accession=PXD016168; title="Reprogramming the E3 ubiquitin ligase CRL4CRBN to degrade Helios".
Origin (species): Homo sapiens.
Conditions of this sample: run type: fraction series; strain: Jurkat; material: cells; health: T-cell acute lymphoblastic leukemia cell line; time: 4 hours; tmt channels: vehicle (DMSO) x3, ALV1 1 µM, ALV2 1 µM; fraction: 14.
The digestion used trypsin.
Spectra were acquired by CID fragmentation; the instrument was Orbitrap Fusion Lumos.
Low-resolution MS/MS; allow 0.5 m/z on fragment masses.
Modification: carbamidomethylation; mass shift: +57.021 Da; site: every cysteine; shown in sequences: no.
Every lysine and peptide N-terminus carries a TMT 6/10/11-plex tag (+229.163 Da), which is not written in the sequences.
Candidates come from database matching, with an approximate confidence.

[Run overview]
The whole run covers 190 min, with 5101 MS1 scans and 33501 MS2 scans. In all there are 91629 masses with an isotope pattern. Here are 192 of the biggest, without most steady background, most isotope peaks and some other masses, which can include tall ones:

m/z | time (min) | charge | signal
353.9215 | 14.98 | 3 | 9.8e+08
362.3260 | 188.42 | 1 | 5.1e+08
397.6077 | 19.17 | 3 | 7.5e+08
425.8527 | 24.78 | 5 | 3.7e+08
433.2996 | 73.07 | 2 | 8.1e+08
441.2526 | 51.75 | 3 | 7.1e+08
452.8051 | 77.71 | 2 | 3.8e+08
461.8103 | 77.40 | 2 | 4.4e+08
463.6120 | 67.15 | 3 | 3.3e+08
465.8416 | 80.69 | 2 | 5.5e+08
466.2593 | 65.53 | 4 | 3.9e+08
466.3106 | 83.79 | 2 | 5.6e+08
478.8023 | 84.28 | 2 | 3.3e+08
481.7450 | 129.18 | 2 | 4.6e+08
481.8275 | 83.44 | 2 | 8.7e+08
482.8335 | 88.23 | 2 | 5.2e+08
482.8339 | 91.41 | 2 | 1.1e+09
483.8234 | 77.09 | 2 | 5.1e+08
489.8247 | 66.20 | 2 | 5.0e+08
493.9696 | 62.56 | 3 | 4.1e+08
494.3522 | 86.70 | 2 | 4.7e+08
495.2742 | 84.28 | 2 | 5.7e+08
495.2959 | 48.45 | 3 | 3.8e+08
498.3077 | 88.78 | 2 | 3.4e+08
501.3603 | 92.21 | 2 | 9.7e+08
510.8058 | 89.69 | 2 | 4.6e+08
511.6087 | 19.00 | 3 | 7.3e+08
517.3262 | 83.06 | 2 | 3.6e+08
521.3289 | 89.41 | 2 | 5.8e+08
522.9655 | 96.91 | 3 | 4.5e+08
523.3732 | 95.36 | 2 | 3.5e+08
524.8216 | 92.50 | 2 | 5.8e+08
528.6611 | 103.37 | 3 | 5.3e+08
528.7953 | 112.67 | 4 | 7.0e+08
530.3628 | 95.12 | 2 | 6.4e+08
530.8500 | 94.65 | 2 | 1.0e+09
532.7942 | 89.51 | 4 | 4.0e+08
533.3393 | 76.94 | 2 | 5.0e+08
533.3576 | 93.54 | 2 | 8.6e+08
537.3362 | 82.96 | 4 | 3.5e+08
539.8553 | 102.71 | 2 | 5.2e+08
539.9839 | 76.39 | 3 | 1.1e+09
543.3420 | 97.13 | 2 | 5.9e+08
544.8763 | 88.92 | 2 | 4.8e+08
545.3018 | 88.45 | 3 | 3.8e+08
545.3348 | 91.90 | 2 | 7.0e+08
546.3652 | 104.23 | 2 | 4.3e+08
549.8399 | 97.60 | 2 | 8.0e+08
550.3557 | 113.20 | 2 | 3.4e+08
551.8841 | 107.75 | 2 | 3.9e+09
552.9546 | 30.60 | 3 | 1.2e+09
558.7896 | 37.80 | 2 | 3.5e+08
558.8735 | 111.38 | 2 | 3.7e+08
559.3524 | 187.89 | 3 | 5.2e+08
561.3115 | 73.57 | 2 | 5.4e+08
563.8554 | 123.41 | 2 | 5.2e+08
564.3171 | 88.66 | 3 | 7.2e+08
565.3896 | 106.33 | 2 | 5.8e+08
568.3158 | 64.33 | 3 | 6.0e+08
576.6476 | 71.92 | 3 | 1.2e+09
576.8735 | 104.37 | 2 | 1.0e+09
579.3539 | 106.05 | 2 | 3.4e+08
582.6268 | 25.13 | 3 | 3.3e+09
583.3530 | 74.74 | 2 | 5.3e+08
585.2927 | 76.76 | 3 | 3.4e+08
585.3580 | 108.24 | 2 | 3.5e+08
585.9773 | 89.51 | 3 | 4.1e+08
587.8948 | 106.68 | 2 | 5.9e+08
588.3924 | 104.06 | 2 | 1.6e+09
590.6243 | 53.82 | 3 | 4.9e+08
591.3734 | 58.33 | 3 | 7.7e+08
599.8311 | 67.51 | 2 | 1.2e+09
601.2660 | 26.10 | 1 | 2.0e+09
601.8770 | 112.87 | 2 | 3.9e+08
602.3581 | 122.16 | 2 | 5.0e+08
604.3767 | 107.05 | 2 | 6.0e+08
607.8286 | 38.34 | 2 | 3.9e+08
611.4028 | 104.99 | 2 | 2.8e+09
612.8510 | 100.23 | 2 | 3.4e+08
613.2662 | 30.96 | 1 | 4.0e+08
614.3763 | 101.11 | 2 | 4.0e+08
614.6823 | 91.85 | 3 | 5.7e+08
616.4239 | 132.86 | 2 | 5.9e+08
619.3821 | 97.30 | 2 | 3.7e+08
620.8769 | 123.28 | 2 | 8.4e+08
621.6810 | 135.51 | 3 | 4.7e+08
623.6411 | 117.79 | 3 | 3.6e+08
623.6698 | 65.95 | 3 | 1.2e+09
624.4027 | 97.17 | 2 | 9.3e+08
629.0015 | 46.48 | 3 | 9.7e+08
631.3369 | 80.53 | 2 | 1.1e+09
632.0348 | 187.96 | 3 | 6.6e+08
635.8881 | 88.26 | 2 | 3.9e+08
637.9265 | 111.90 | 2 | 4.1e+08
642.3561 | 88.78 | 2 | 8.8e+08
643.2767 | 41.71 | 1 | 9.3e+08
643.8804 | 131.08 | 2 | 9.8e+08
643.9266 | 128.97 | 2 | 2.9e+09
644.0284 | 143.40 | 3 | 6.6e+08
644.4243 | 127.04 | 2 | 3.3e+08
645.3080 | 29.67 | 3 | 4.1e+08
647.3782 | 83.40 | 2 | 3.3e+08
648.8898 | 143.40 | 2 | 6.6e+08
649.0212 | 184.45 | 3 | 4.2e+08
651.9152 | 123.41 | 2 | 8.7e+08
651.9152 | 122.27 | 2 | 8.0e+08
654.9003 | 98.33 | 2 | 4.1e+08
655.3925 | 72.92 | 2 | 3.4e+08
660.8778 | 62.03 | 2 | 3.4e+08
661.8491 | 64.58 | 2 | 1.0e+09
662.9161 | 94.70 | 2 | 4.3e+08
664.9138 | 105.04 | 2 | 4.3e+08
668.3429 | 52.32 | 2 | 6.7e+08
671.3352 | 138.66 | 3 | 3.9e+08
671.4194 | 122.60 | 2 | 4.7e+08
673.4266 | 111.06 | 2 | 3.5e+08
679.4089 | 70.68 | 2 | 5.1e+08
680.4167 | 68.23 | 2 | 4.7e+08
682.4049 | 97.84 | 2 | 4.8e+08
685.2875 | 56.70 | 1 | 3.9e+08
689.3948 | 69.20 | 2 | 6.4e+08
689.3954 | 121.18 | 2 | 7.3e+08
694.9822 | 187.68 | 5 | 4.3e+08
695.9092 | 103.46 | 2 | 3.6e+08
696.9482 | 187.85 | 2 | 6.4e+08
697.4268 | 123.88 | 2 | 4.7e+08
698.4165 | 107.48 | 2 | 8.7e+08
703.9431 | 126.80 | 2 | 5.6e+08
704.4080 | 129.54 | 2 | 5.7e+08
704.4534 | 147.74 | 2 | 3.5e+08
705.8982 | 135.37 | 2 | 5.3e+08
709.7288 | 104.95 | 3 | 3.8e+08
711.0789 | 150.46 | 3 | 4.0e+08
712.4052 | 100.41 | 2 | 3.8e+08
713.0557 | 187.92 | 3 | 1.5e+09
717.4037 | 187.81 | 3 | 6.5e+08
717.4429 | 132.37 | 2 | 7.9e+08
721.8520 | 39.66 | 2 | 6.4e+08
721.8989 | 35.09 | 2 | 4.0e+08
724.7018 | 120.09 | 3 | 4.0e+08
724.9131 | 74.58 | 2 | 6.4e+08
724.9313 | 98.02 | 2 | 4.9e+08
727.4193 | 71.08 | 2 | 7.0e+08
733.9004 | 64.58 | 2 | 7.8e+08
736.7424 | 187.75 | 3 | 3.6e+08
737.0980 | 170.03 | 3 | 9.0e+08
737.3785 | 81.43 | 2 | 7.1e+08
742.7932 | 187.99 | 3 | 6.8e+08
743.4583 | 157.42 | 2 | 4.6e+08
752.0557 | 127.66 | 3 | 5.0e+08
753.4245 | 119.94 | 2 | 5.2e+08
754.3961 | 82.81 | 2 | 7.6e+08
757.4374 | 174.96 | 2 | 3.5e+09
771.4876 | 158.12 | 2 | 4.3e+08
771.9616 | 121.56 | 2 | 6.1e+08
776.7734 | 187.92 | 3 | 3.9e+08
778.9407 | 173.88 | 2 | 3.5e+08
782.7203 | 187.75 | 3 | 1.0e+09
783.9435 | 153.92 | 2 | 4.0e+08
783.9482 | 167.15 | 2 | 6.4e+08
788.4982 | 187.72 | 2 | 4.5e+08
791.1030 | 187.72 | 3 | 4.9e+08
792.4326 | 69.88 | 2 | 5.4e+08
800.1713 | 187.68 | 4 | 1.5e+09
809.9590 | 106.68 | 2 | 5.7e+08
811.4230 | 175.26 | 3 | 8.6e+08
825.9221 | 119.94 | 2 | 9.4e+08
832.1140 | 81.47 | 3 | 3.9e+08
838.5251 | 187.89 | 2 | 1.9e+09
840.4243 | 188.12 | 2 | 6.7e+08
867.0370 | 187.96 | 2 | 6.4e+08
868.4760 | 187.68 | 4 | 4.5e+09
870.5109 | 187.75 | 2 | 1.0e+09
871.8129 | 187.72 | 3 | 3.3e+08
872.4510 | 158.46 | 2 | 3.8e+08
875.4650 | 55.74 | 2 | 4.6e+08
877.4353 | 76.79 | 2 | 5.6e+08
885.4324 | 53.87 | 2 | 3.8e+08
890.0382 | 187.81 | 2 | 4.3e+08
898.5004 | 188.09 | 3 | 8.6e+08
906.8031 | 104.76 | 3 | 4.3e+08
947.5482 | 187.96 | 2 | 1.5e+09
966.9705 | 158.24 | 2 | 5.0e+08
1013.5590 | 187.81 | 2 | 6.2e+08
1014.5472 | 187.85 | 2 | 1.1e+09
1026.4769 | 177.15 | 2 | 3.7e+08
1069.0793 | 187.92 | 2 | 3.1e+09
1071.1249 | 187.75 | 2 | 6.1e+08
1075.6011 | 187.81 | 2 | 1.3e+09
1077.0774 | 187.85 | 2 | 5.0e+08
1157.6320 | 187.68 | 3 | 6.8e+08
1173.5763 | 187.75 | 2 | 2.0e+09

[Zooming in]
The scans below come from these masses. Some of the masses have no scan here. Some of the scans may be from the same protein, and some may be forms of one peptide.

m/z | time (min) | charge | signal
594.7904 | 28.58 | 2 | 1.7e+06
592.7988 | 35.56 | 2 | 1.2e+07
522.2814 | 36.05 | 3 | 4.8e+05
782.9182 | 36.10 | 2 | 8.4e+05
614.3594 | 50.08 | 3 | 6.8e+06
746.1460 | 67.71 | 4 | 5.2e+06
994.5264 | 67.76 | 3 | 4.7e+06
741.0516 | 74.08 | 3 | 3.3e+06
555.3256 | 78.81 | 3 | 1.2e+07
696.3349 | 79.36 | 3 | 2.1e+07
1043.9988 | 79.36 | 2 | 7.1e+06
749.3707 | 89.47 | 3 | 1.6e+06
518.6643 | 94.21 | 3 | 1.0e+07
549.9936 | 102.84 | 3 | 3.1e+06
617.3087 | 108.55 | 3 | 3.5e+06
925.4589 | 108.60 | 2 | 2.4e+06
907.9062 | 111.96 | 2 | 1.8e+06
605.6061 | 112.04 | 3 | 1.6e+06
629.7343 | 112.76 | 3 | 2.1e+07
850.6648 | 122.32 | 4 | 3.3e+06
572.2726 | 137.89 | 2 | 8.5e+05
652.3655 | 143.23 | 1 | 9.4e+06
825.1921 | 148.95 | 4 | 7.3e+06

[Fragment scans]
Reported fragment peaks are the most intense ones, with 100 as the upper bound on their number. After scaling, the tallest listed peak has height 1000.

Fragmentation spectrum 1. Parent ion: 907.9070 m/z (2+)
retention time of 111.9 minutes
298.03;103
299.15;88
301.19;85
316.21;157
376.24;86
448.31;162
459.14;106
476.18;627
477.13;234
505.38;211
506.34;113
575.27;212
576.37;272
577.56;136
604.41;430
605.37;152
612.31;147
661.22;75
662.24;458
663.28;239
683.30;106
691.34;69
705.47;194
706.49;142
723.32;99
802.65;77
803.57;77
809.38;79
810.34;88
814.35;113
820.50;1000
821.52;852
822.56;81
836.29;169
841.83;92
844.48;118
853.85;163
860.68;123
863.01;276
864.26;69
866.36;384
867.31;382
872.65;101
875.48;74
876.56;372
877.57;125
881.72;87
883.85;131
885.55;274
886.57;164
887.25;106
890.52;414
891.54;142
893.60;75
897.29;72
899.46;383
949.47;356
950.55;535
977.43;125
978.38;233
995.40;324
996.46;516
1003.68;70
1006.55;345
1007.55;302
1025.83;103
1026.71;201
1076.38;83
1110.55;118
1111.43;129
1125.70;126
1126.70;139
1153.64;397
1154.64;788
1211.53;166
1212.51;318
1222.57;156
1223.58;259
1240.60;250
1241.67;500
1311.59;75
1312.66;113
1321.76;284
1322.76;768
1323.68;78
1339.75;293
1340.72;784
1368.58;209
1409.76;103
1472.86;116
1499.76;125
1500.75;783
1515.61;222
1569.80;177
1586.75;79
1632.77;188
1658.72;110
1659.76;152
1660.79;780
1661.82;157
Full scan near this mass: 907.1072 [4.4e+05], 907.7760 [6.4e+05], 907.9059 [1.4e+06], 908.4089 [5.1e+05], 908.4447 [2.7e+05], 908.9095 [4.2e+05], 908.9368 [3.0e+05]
Top candidate: AFGVTDEGFSVCCH, very strong, 99%
Peak assignments: 298.03: y2-18, 301.19: b1, 316.21: y2, 448.31: b2, 476.18: y3, 477.13: y3 13C, 505.38: b3, 575.27: y4, 576.37: a4, 604.41: b4, 605.37: b4 13C, 662.24: y5, 663.28: y5 13C, 705.47: b5, 802.65: b6-18, 809.38: y6, 820.50: b6, 866.36: y7, 949.47: b7, 977.43: y8-18, 995.40: y8, 1006.55: b8, 1110.55: y9, 1153.64: b9, 1211.53: y10, 1222.57: b10-18, 1240.60: b10, 1311.59: a11, 1321.76: b11-18, 1339.75: b11, 1499.76: b12, 1659.76: b13

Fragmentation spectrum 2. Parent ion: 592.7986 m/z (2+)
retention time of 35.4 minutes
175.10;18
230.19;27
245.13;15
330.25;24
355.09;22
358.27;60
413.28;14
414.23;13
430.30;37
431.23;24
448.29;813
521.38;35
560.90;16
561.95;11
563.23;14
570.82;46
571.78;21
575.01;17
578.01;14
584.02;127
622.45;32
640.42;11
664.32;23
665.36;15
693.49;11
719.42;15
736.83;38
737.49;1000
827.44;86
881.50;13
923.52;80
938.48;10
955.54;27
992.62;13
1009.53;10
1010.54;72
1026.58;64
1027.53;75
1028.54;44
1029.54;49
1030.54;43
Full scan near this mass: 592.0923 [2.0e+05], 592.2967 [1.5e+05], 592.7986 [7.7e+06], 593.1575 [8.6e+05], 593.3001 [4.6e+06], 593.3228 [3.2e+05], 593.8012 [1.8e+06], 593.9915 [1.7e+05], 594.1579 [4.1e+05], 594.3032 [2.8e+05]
Top candidate: QYTDWSR, very strong, 99%
Peak assignments: 330.25: a1, 358.27: b1, 430.30: y3-18, 448.29: y3, 521.38: b2, 584.02: precursor-18^2, 622.45: b3, 664.32: y5, 719.42: b4-18, 737.49: b4, 827.44: y6, 923.52: b5, 1010.54: b6

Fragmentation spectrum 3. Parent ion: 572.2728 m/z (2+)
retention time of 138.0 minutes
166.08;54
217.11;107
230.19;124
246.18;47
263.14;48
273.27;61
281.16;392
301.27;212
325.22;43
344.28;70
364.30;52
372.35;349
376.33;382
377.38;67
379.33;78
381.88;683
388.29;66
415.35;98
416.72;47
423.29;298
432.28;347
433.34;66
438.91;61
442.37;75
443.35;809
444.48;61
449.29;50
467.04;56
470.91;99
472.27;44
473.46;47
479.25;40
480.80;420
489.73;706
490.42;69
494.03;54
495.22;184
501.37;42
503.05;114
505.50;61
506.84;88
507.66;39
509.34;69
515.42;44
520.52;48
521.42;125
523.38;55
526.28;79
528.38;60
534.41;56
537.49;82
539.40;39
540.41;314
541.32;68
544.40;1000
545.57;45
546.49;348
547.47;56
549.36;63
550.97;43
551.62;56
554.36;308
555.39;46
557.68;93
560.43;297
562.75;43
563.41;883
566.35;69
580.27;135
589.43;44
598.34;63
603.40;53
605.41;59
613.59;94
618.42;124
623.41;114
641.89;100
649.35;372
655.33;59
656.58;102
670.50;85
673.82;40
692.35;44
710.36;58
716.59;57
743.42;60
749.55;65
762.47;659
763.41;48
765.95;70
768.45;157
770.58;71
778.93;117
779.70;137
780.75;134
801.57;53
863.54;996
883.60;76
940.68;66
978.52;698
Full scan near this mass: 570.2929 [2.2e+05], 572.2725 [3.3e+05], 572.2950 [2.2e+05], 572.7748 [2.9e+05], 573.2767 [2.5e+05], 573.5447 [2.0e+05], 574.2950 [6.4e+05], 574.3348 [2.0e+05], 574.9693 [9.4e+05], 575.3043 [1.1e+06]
Top candidate: CMQLTDF, strong, 95%
Peak assignments: 166.08: y1, 263.14: y2-18, 281.16: y2, 495.22: y4, 521.42: b2, 563.41: precursor-18^2, 605.41: y5-18, 623.41: y5, 649.35: b3, 762.47: b4, 763.41: b4 13C, 863.54: b5, 978.52: b6

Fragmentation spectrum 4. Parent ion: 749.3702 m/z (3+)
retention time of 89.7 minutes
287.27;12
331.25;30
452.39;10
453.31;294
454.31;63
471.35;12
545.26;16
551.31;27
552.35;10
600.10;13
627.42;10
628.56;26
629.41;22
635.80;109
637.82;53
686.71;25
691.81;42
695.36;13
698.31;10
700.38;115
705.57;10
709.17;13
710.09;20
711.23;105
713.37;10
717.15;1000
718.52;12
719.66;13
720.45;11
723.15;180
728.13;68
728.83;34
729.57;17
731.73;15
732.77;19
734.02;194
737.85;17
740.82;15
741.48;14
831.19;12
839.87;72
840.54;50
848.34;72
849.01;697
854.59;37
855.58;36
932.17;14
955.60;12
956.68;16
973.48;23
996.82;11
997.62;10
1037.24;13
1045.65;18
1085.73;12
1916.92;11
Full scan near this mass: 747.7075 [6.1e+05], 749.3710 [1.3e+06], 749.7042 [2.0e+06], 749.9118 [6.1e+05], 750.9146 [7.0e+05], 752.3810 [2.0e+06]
Top candidate: GPS[+79.9663]PPLNGNILSCSPDRR, moderate, 80%
Peak assignments: 331.25: y2, 453.31: b3-98, 454.31: b3-98 13C, 551.31: b3, 552.35: b3 13C, 637.82: y11^2, 717.15: precursor-98^3, 728.83: b12^2, 840.54: b6-18, 848.34: y15^2, 973.48: y8-17, 1045.65: b9-98

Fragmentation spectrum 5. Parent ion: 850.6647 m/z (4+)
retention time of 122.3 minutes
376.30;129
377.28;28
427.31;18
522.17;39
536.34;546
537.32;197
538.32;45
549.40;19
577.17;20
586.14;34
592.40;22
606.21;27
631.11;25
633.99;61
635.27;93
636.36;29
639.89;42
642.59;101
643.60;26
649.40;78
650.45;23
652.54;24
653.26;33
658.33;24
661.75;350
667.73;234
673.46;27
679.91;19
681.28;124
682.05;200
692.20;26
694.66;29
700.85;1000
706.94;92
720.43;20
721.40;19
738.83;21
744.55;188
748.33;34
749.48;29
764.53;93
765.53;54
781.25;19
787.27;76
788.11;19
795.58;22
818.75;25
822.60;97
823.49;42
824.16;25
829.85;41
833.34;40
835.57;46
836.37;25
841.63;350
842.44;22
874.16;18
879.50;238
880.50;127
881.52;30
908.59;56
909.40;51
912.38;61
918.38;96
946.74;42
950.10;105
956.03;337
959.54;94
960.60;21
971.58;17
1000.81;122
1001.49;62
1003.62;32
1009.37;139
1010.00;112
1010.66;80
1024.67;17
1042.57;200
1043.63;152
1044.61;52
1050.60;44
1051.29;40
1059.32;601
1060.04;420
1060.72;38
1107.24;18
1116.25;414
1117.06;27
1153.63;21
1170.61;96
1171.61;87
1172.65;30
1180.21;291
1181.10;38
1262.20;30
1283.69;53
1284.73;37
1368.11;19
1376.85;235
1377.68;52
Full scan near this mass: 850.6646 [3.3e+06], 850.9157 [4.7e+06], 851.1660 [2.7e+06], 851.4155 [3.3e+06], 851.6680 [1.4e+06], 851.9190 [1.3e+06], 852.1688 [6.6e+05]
Top candidate: SLNNCAAHYTPNAGDTTVLQYDDICK, very strong, 99%
Peak assignments: 376.30: y1, 377.28: y1 13C, 536.34: y2, 537.32: y2 13C, 642.59: y8^2, 649.40: y3, 650.45: y3 13C, 658.33: b4, 681.28: b10^2, 764.53: y4, 765.53: y4 13C, 822.60: b13^2, 879.50: y5, 880.50: y5 13C, 908.59: b15^2, 950.10: b16-18^2, 1009.37: b17^2, 1042.57: y6, 1043.63: y6 13C, 1059.32: b18^2, 1170.61: y7, 1171.61: y7 13C, 1283.69: y8, 1284.73: y8 13C

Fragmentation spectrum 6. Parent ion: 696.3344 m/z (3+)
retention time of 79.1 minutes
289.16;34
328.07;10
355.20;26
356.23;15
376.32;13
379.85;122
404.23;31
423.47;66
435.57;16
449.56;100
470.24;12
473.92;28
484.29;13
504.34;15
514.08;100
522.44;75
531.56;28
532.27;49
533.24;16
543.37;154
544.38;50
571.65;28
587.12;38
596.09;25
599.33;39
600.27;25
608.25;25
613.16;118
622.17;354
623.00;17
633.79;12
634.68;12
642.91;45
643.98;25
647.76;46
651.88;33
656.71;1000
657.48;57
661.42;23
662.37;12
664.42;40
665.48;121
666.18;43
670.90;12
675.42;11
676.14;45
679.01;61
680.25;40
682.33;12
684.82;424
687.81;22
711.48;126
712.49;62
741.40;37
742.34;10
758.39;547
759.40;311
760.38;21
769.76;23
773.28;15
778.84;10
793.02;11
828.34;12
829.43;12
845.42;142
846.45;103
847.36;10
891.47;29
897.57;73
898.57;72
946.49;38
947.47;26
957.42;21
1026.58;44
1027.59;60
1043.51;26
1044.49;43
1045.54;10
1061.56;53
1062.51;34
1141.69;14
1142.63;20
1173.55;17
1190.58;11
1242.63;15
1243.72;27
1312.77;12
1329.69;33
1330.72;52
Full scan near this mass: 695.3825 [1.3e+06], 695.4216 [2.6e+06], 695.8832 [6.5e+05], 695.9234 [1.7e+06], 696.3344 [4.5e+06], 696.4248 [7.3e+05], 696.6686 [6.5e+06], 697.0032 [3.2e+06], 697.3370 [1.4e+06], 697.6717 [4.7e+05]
Top candidate: ELAPAWEDTSPEQDNR, very strong, 99%
Peak assignments: 289.16: y2, 379.85: y6^2, 404.23: y3, 449.56: b6^2, 473.92: y8^2, 514.08: b7^2, 532.27: y4, 533.24: y4 13C, 543.37: b3, 544.38: b3 13C, 613.16: b9-18^2, 622.17: b9^2, 656.71: b10-18^2, 661.42: y5, 662.37: y5 13C, 665.48: b10^2, 711.48: b5, 712.49: b5 13C, 741.40: y6-17, 742.34: y6-17 13C, 758.39: y6, 759.40: y6 13C, 845.42: y7, 897.57: b6, 946.49: y8, 947.47: y8 13C, 1026.58: b7, 1043.51: y9-18, 1044.49: y9-17, 1045.54: y9-17 13C, 1061.56: y9, 1062.51: y9 13C, 1190.58: y10, 1242.63: b9, 1329.69: b10

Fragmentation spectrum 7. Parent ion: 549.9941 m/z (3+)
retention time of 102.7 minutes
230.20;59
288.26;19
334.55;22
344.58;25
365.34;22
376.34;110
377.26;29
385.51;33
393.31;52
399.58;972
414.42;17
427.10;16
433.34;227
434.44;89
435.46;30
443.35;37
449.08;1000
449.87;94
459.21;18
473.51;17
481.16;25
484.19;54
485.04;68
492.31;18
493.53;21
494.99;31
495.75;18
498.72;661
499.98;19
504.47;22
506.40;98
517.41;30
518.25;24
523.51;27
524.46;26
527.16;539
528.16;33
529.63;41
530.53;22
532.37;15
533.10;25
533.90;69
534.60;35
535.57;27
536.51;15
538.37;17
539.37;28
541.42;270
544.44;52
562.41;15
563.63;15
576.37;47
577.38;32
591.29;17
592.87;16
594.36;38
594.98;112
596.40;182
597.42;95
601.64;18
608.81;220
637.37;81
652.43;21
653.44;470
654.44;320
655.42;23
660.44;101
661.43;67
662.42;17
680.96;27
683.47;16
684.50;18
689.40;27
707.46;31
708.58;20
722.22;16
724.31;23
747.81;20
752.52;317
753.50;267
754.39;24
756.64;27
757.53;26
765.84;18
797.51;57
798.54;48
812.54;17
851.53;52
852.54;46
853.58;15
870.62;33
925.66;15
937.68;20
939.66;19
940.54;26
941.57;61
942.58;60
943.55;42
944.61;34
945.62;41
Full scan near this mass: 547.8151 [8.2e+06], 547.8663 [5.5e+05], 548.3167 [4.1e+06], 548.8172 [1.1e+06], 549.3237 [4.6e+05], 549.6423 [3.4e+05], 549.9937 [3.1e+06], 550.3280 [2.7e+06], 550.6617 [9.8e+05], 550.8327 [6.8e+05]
Top candidate: MLSVHVVGYGK, very strong, 99%
Peak assignments: 376.34: y1, 377.26: y1 13C, 399.58: b5^2, 433.34: y2, 434.44: y2 13C, 449.08: b6^2, 498.72: b7^2, 527.16: b8^2, 596.40: y3, 597.42: y3 13C, 608.81: b9^2, 653.44: y4, 660.44: b4, 752.52: y5, 797.51: b5, 851.53: y6

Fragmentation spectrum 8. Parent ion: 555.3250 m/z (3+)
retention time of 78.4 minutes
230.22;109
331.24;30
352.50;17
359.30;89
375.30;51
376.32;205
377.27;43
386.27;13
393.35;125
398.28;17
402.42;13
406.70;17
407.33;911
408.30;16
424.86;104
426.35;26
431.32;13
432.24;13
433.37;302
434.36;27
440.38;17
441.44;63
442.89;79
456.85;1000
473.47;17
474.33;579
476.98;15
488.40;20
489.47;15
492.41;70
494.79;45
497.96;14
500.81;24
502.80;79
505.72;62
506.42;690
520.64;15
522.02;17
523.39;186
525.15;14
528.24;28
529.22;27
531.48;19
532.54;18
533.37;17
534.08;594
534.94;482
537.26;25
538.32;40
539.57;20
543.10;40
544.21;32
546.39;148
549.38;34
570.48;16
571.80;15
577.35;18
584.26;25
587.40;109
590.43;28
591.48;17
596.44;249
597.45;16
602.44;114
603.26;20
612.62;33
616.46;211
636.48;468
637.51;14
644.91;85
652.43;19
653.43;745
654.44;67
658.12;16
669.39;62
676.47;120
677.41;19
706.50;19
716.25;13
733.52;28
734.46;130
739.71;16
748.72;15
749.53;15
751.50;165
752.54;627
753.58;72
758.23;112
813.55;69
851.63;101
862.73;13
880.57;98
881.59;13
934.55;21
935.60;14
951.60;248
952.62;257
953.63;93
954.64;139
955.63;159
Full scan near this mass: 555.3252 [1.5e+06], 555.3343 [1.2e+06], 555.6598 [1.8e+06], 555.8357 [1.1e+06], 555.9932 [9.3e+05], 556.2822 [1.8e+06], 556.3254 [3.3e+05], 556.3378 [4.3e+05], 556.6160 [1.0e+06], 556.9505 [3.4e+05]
Against scan 7, this peptide measures about 15.99 Da heavier. Recurring here: that scan's y1, y2, y3, y4, y5 and y6. Moved by the same mass, divided by the ion's charge: that scan's b4 to 676.47, b5 to 813.55, b5^2 to 407.33, b6^2 to 456.85, b7^2 to 506.42.
Top candidate: M[+15.9949]LSVHVVGYGK, very strong, 99%
Peak assignments: 359.30: y1-17, 376.32: y1, 407.33: b5^2, 426.35: y6^2, 433.37: y2, 434.36: y2 13C, 456.85: b6^2, 494.79: y7^2, 506.42: b7^2, 596.44: y3, 597.45: y3 13C, 616.46: b9^2, 653.43: y4, 654.44: y4 13C, 676.47: b4, 677.41: b4 13C, 752.54: y5, 753.58: y5 13C, 813.55: b5, 851.63: y6

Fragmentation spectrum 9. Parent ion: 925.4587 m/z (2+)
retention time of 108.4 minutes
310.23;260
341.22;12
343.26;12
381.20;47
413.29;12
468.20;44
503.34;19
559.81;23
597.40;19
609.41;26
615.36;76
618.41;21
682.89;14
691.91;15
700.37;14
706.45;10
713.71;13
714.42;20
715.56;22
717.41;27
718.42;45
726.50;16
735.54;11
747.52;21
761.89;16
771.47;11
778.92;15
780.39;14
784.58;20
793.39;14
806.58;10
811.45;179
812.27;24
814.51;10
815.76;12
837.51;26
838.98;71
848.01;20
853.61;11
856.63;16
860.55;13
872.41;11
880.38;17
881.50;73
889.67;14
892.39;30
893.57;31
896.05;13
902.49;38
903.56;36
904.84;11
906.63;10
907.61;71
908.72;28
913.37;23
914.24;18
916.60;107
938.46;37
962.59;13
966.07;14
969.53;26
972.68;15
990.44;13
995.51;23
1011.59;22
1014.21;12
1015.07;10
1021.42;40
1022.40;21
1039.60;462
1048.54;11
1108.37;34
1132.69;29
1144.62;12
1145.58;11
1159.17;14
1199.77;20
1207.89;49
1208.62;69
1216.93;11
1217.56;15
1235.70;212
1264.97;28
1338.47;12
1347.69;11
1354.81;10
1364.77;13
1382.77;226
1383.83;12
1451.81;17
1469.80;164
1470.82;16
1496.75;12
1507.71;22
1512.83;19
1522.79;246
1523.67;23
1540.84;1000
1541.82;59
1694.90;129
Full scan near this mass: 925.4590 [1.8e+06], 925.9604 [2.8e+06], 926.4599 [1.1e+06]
Top candidate: LCSQYGTPVFSAPGH, very strong, 99%
Peak assignments: 310.23: y3, 381.20: y4, 468.20: y5, 615.36: y6, 714.42: y7, 718.42: b4, 811.45: y8, 812.27: y8 13C, 881.50: b5, 916.60: precursor-18^2, 938.46: b6, 969.53: y10, 1011.59: a7, 1039.60: b7, 1132.69: y11, 1235.70: b9, 1382.77: b10, 1383.83: b10 13C, 1469.80: b11, 1470.82: b11 13C, 1507.71: y14, 1522.79: b12-18, 1523.67: b12-18 13C, 1540.84: b12, 1541.82: b12 13C, 1694.90: b14

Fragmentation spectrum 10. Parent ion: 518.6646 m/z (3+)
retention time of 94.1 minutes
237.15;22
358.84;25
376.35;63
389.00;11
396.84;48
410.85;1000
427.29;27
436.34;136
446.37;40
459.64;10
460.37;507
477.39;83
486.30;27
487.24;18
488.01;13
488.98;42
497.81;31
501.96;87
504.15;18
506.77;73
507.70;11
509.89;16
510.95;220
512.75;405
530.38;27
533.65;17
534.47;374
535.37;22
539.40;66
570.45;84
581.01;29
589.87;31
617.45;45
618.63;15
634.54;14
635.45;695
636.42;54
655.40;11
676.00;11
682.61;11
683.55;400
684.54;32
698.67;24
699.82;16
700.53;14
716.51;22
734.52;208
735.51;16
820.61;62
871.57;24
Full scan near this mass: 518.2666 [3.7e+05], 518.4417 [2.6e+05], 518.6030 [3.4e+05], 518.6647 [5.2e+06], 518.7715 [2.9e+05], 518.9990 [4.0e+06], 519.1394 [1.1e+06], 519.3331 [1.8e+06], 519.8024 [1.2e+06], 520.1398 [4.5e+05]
Top candidate: LNIIHVTGTK, very strong, 99%
Peak assignments: 358.84: y5-18^2, 376.35: y1, 410.85: b5^2, 427.29: y6-18^2, 436.34: y6^2, 460.37: b6^2, 477.39: y2, 501.96: b7-18^2, 510.95: b7^2, 512.75: precursor-18^3, 530.38: b8-18^2, 534.47: y3, 535.37: y3 13C, 539.40: b8^2, 570.45: b3, 581.01: b9-18^2, 589.87: b9^2, 617.45: y4-18, 618.63: y4-18 13C, 635.45: y4, 636.42: y4 13C, 683.55: b4, 684.54: b4 13C, 716.51: y5-18, 734.52: y5, 735.51: y5 13C, 820.61: b5, 871.57: y6

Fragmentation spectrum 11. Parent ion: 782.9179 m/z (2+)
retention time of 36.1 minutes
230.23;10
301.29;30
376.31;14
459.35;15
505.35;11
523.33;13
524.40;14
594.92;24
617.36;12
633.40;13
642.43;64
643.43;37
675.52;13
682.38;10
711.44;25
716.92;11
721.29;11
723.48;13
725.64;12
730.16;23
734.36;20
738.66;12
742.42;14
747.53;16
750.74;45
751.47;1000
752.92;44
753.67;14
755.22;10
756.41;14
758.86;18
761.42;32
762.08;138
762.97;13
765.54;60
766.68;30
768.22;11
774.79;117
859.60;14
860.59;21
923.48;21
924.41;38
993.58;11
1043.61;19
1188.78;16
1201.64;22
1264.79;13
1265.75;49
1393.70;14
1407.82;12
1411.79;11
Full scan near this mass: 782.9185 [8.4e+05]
Top candidate: APEDTVAEM[+15.9949]K, strong, 90%
Peak assignments: 301.29: b1, 642.43: b4, 774.79: precursor-17^2, 923.48: y6

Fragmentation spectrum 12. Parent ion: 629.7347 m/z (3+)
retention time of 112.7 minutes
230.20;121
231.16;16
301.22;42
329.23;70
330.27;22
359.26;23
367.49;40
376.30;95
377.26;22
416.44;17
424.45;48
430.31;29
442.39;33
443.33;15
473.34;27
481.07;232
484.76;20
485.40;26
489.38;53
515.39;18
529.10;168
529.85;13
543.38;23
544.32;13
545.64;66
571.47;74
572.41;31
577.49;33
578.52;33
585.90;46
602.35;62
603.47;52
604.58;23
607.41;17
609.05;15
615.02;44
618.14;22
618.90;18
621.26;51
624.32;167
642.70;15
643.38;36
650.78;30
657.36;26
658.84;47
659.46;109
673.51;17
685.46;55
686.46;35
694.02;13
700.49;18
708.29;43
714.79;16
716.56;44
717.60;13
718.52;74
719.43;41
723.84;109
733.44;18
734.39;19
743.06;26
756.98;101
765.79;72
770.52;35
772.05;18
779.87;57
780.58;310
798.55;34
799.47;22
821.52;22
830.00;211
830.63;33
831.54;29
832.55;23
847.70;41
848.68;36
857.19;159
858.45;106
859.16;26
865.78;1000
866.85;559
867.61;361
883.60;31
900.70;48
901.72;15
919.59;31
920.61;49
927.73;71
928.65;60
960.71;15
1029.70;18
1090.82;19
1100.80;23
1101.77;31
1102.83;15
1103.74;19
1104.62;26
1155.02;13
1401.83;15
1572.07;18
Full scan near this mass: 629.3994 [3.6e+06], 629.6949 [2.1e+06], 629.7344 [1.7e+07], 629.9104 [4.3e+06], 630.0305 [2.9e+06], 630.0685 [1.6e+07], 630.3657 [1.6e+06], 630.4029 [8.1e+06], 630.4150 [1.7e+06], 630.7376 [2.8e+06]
Top candidate: VLENIELNKK, very strong, 99%
Peak assignments: 301.22: a1, 329.23: b1, 359.26: y1-17, 376.30: y1, 377.26: y1 13C, 442.39: b2, 481.07: y4^2, 543.38: a3, 545.64: y5^2, 571.47: b3, 572.41: b3 13C, 685.46: b4, 716.56: y2-17, 717.60: y2-17 13C, 723.84: y8^2, 798.55: b5, 799.47: b5 13C, 830.63: y3-17, 847.70: y3, 927.73: b6

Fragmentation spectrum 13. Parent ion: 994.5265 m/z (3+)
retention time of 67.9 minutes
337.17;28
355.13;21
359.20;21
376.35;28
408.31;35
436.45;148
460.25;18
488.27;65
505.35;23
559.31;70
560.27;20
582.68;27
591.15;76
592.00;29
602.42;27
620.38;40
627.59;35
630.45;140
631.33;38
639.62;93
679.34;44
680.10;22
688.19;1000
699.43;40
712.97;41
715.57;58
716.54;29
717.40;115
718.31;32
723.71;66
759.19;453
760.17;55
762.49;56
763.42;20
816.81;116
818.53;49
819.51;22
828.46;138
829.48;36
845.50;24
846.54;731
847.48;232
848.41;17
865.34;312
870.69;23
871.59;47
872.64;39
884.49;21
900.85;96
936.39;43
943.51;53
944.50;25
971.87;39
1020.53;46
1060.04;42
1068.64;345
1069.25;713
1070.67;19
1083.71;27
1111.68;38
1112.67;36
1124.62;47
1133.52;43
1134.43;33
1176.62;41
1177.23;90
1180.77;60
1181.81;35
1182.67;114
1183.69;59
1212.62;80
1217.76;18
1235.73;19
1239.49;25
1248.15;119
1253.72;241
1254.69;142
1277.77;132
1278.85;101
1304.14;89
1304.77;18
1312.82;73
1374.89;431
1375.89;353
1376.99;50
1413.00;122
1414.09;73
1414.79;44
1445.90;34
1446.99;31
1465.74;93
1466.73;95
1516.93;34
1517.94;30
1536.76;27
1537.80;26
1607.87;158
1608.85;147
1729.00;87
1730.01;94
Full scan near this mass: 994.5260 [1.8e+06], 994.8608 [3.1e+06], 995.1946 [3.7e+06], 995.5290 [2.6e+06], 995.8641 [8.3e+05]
Top candidate: EEAASEPPAAAPDAAPPPPDRPIEK, very strong, 99%
Peak assignments: 376.35: y1, 436.45: y5^2, 488.27: b2, 505.35: y2, 559.31: b3, 560.27: b3 13C, 602.42: a4, 630.45: b4, 631.33: b4 13C, 639.62: y9^2, 688.19: y10^2, 699.43: b5-18, 715.57: y4, 716.54: y4 13C, 717.40: b5, 718.31: b5 13C, 759.19: y12^2, 816.81: y13^2, 818.53: a6, 828.46: b6-18, 829.48: b6-18 13C, 846.54: b6, 847.48: b6 13C, 865.34: y14^2, 871.59: y5, 900.85: y15^2, 943.51: b7, 944.50: b7 13C, 1068.64: y19^2, 1083.71: y7, 1111.68: b9, 1176.62: y21^2, 1180.77: y8, 1181.81: y8 13C, 1182.67: b10 or b22^2, 1212.62: y22^2, 1235.73: b11-18, 1248.15: y23^2, 1253.72: b11, 1254.69: b11 13C, 1277.77: y9, 1278.85: y9 13C, 1304.14: b24^2, 1374.89: y10, 1375.89: y10 13C, 1445.90: y11, 1446.99: y11 13C, 1465.74: b13, 1466.73: b13 13C, 1516.93: y12, 1517.94: y12 13C, 1536.76: b14, 1537.80: b14 13C, 1607.87: b15, 1608.85: b15 13C, 1729.00: y14, 1730.01: y14 13C

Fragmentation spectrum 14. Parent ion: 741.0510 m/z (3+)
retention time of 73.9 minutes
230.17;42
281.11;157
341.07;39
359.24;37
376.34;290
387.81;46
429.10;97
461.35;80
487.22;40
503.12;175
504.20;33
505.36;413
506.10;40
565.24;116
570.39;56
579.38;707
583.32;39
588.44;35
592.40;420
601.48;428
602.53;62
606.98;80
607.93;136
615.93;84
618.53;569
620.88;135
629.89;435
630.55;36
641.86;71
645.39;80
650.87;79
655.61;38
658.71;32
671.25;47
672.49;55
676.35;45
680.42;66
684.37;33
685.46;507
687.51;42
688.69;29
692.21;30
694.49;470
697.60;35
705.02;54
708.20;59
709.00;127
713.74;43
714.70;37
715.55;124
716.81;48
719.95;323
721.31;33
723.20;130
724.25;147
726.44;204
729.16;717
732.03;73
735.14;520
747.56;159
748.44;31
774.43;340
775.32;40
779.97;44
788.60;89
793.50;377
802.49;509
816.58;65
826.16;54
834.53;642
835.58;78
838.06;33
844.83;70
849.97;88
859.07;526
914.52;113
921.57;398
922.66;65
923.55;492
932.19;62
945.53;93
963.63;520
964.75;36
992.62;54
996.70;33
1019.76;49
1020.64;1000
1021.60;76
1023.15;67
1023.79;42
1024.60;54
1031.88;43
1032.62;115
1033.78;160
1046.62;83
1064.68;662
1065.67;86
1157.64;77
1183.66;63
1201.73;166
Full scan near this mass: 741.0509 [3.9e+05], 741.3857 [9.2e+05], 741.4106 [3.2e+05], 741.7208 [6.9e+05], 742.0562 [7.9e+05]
Top candidate: EGTQEFVHTESELEK, very strong, 99%
Peak assignments: 359.24: b1, 376.34: y1, 461.35: b6^2, 505.36: y2, 579.38: b8^2, 601.48: y8^2, 618.53: y3, 620.88: b9-18^2, 629.89: b9^2, 645.39: b4, 685.46: b10-18^2, 694.49: b10^2, 715.55: y10-18^2, 729.16: b11-18^2, 735.14: precursor-18^3, 747.56: y4, 748.44: y4 13C, 774.43: b5, 775.32: b5 13C, 793.50: b12-18^2, 802.49: b12^2, 816.58: y5-18, 834.53: y5, 835.58: y5 13C, 849.97: b13-18^2, 859.07: b13^2, 914.52: b14-18^2, 921.57: b6, 922.66: b6 13C, 923.55: b14^2, 932.19: y14^2, 945.53: y6-18, 963.63: y6, 964.75: y6 13C, 1020.64: b7, 1021.60: b7 13C, 1046.62: y7-18, 1064.68: y7, 1065.67: y7 13C, 1157.64: b8, 1201.73: y8

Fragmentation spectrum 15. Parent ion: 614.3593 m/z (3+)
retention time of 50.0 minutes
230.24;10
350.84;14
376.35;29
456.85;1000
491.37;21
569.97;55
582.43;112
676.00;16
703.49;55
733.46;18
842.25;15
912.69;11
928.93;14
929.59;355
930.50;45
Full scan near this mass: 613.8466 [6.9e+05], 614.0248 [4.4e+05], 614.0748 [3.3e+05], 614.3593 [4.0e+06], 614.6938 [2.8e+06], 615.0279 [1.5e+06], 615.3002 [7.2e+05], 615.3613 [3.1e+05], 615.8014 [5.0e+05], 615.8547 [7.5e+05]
Top candidate: LKPDPEPDDK, very strong, 99%
Peak assignments: 376.35: y1, 456.85: b4^2, 491.37: y2, 569.97: b6^2, 703.49: y4, 912.69: b4, 929.59: y6, 930.50: y6 13C

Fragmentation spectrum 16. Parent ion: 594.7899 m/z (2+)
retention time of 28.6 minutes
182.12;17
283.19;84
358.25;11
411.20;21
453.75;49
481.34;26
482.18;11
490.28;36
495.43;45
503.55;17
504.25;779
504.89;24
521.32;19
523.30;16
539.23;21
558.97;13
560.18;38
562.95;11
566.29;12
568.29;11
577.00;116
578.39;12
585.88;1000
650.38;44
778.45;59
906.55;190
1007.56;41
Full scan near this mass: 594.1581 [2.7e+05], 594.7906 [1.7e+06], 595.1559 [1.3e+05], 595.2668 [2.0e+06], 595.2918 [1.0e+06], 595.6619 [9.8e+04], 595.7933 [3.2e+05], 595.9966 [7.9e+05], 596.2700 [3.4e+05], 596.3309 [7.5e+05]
Top candidate: QYEQQTY, very strong, 99%
Peak assignments: 182.12: y1, 283.19: y2, 358.25: b1, 411.20: y3, 504.25: b2-17, 539.23: y4, 585.88: precursor-18^2, 650.38: b3, 778.45: b4, 906.55: b5, 1007.56: b6

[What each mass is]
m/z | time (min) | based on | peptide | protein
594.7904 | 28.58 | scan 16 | QYEQQTY | EIF3L
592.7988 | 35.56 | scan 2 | QYTDWSR | UTP4
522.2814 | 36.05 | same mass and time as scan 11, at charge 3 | APEDTVAEM[+15.9949]K | MAP1A
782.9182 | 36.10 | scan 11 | APEDTVAEM[+15.9949]K | MAP1A
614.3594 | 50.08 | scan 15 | LKPDPEPDDK | PSME3IP1
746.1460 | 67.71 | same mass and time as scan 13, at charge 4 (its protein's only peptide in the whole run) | EEAASEPPAAAPDAAPPPPDRPIEK | CASC3 (rests on one peptide)
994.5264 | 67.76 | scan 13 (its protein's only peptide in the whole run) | EEAASEPPAAAPDAAPPPPDRPIEK | CASC3 (rests on one peptide)
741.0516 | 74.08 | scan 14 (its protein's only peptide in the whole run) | EGTQEFVHTESELEK | CEP295 (rests on one peptide)
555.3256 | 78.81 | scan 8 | M[+15.9949]LSVHVVGYGK | NRDC
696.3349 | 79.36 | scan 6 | ELAPAWEDTSPEQDNR | MAP1A
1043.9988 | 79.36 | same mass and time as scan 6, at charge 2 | ELAPAWEDTSPEQDNR | MAP1A
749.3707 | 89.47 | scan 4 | GPS[+79.9663]PPLNGNILSCSPDRR (uncertain) | MAP1A, if the peptide is right
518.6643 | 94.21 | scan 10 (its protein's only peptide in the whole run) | LNIIHVTGTK | FPGS (rests on one peptide)
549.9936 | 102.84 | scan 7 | MLSVHVVGYGK | NRDC
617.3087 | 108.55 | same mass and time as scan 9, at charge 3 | LCSQYGTPVFSAPGH | MAP1A
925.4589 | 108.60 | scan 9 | LCSQYGTPVFSAPGH | MAP1A
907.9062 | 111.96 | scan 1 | AFGVTDEGFSVCCH | POLD1
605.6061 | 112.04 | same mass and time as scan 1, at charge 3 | AFGVTDEGFSVCCH | POLD1
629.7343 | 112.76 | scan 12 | VLENIELNKK | EIF3L
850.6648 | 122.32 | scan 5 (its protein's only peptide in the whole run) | SLNNCAAHYTPNAGDTTVLQYDDICK | METAP2 (rests on one peptide)
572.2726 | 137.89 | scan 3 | CMQLTDF | RPL14
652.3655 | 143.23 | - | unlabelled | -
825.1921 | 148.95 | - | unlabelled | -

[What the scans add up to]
- Scans 6, 9 and 11: 3 peptides of Microtubule-associated protein 1A (MAP1A, P78559). These scans cover residues 954-968, 1510-1519 and 1666-1681 of its 2803 residues. Scan 4 may belong here too.
- Scans 12 and 16: 2 peptides of Eukaryotic translation initiation factor 3 subunit L (EIF3L, Q9Y262). These scans cover residues 39-45 and 293-302 of its 564 residues.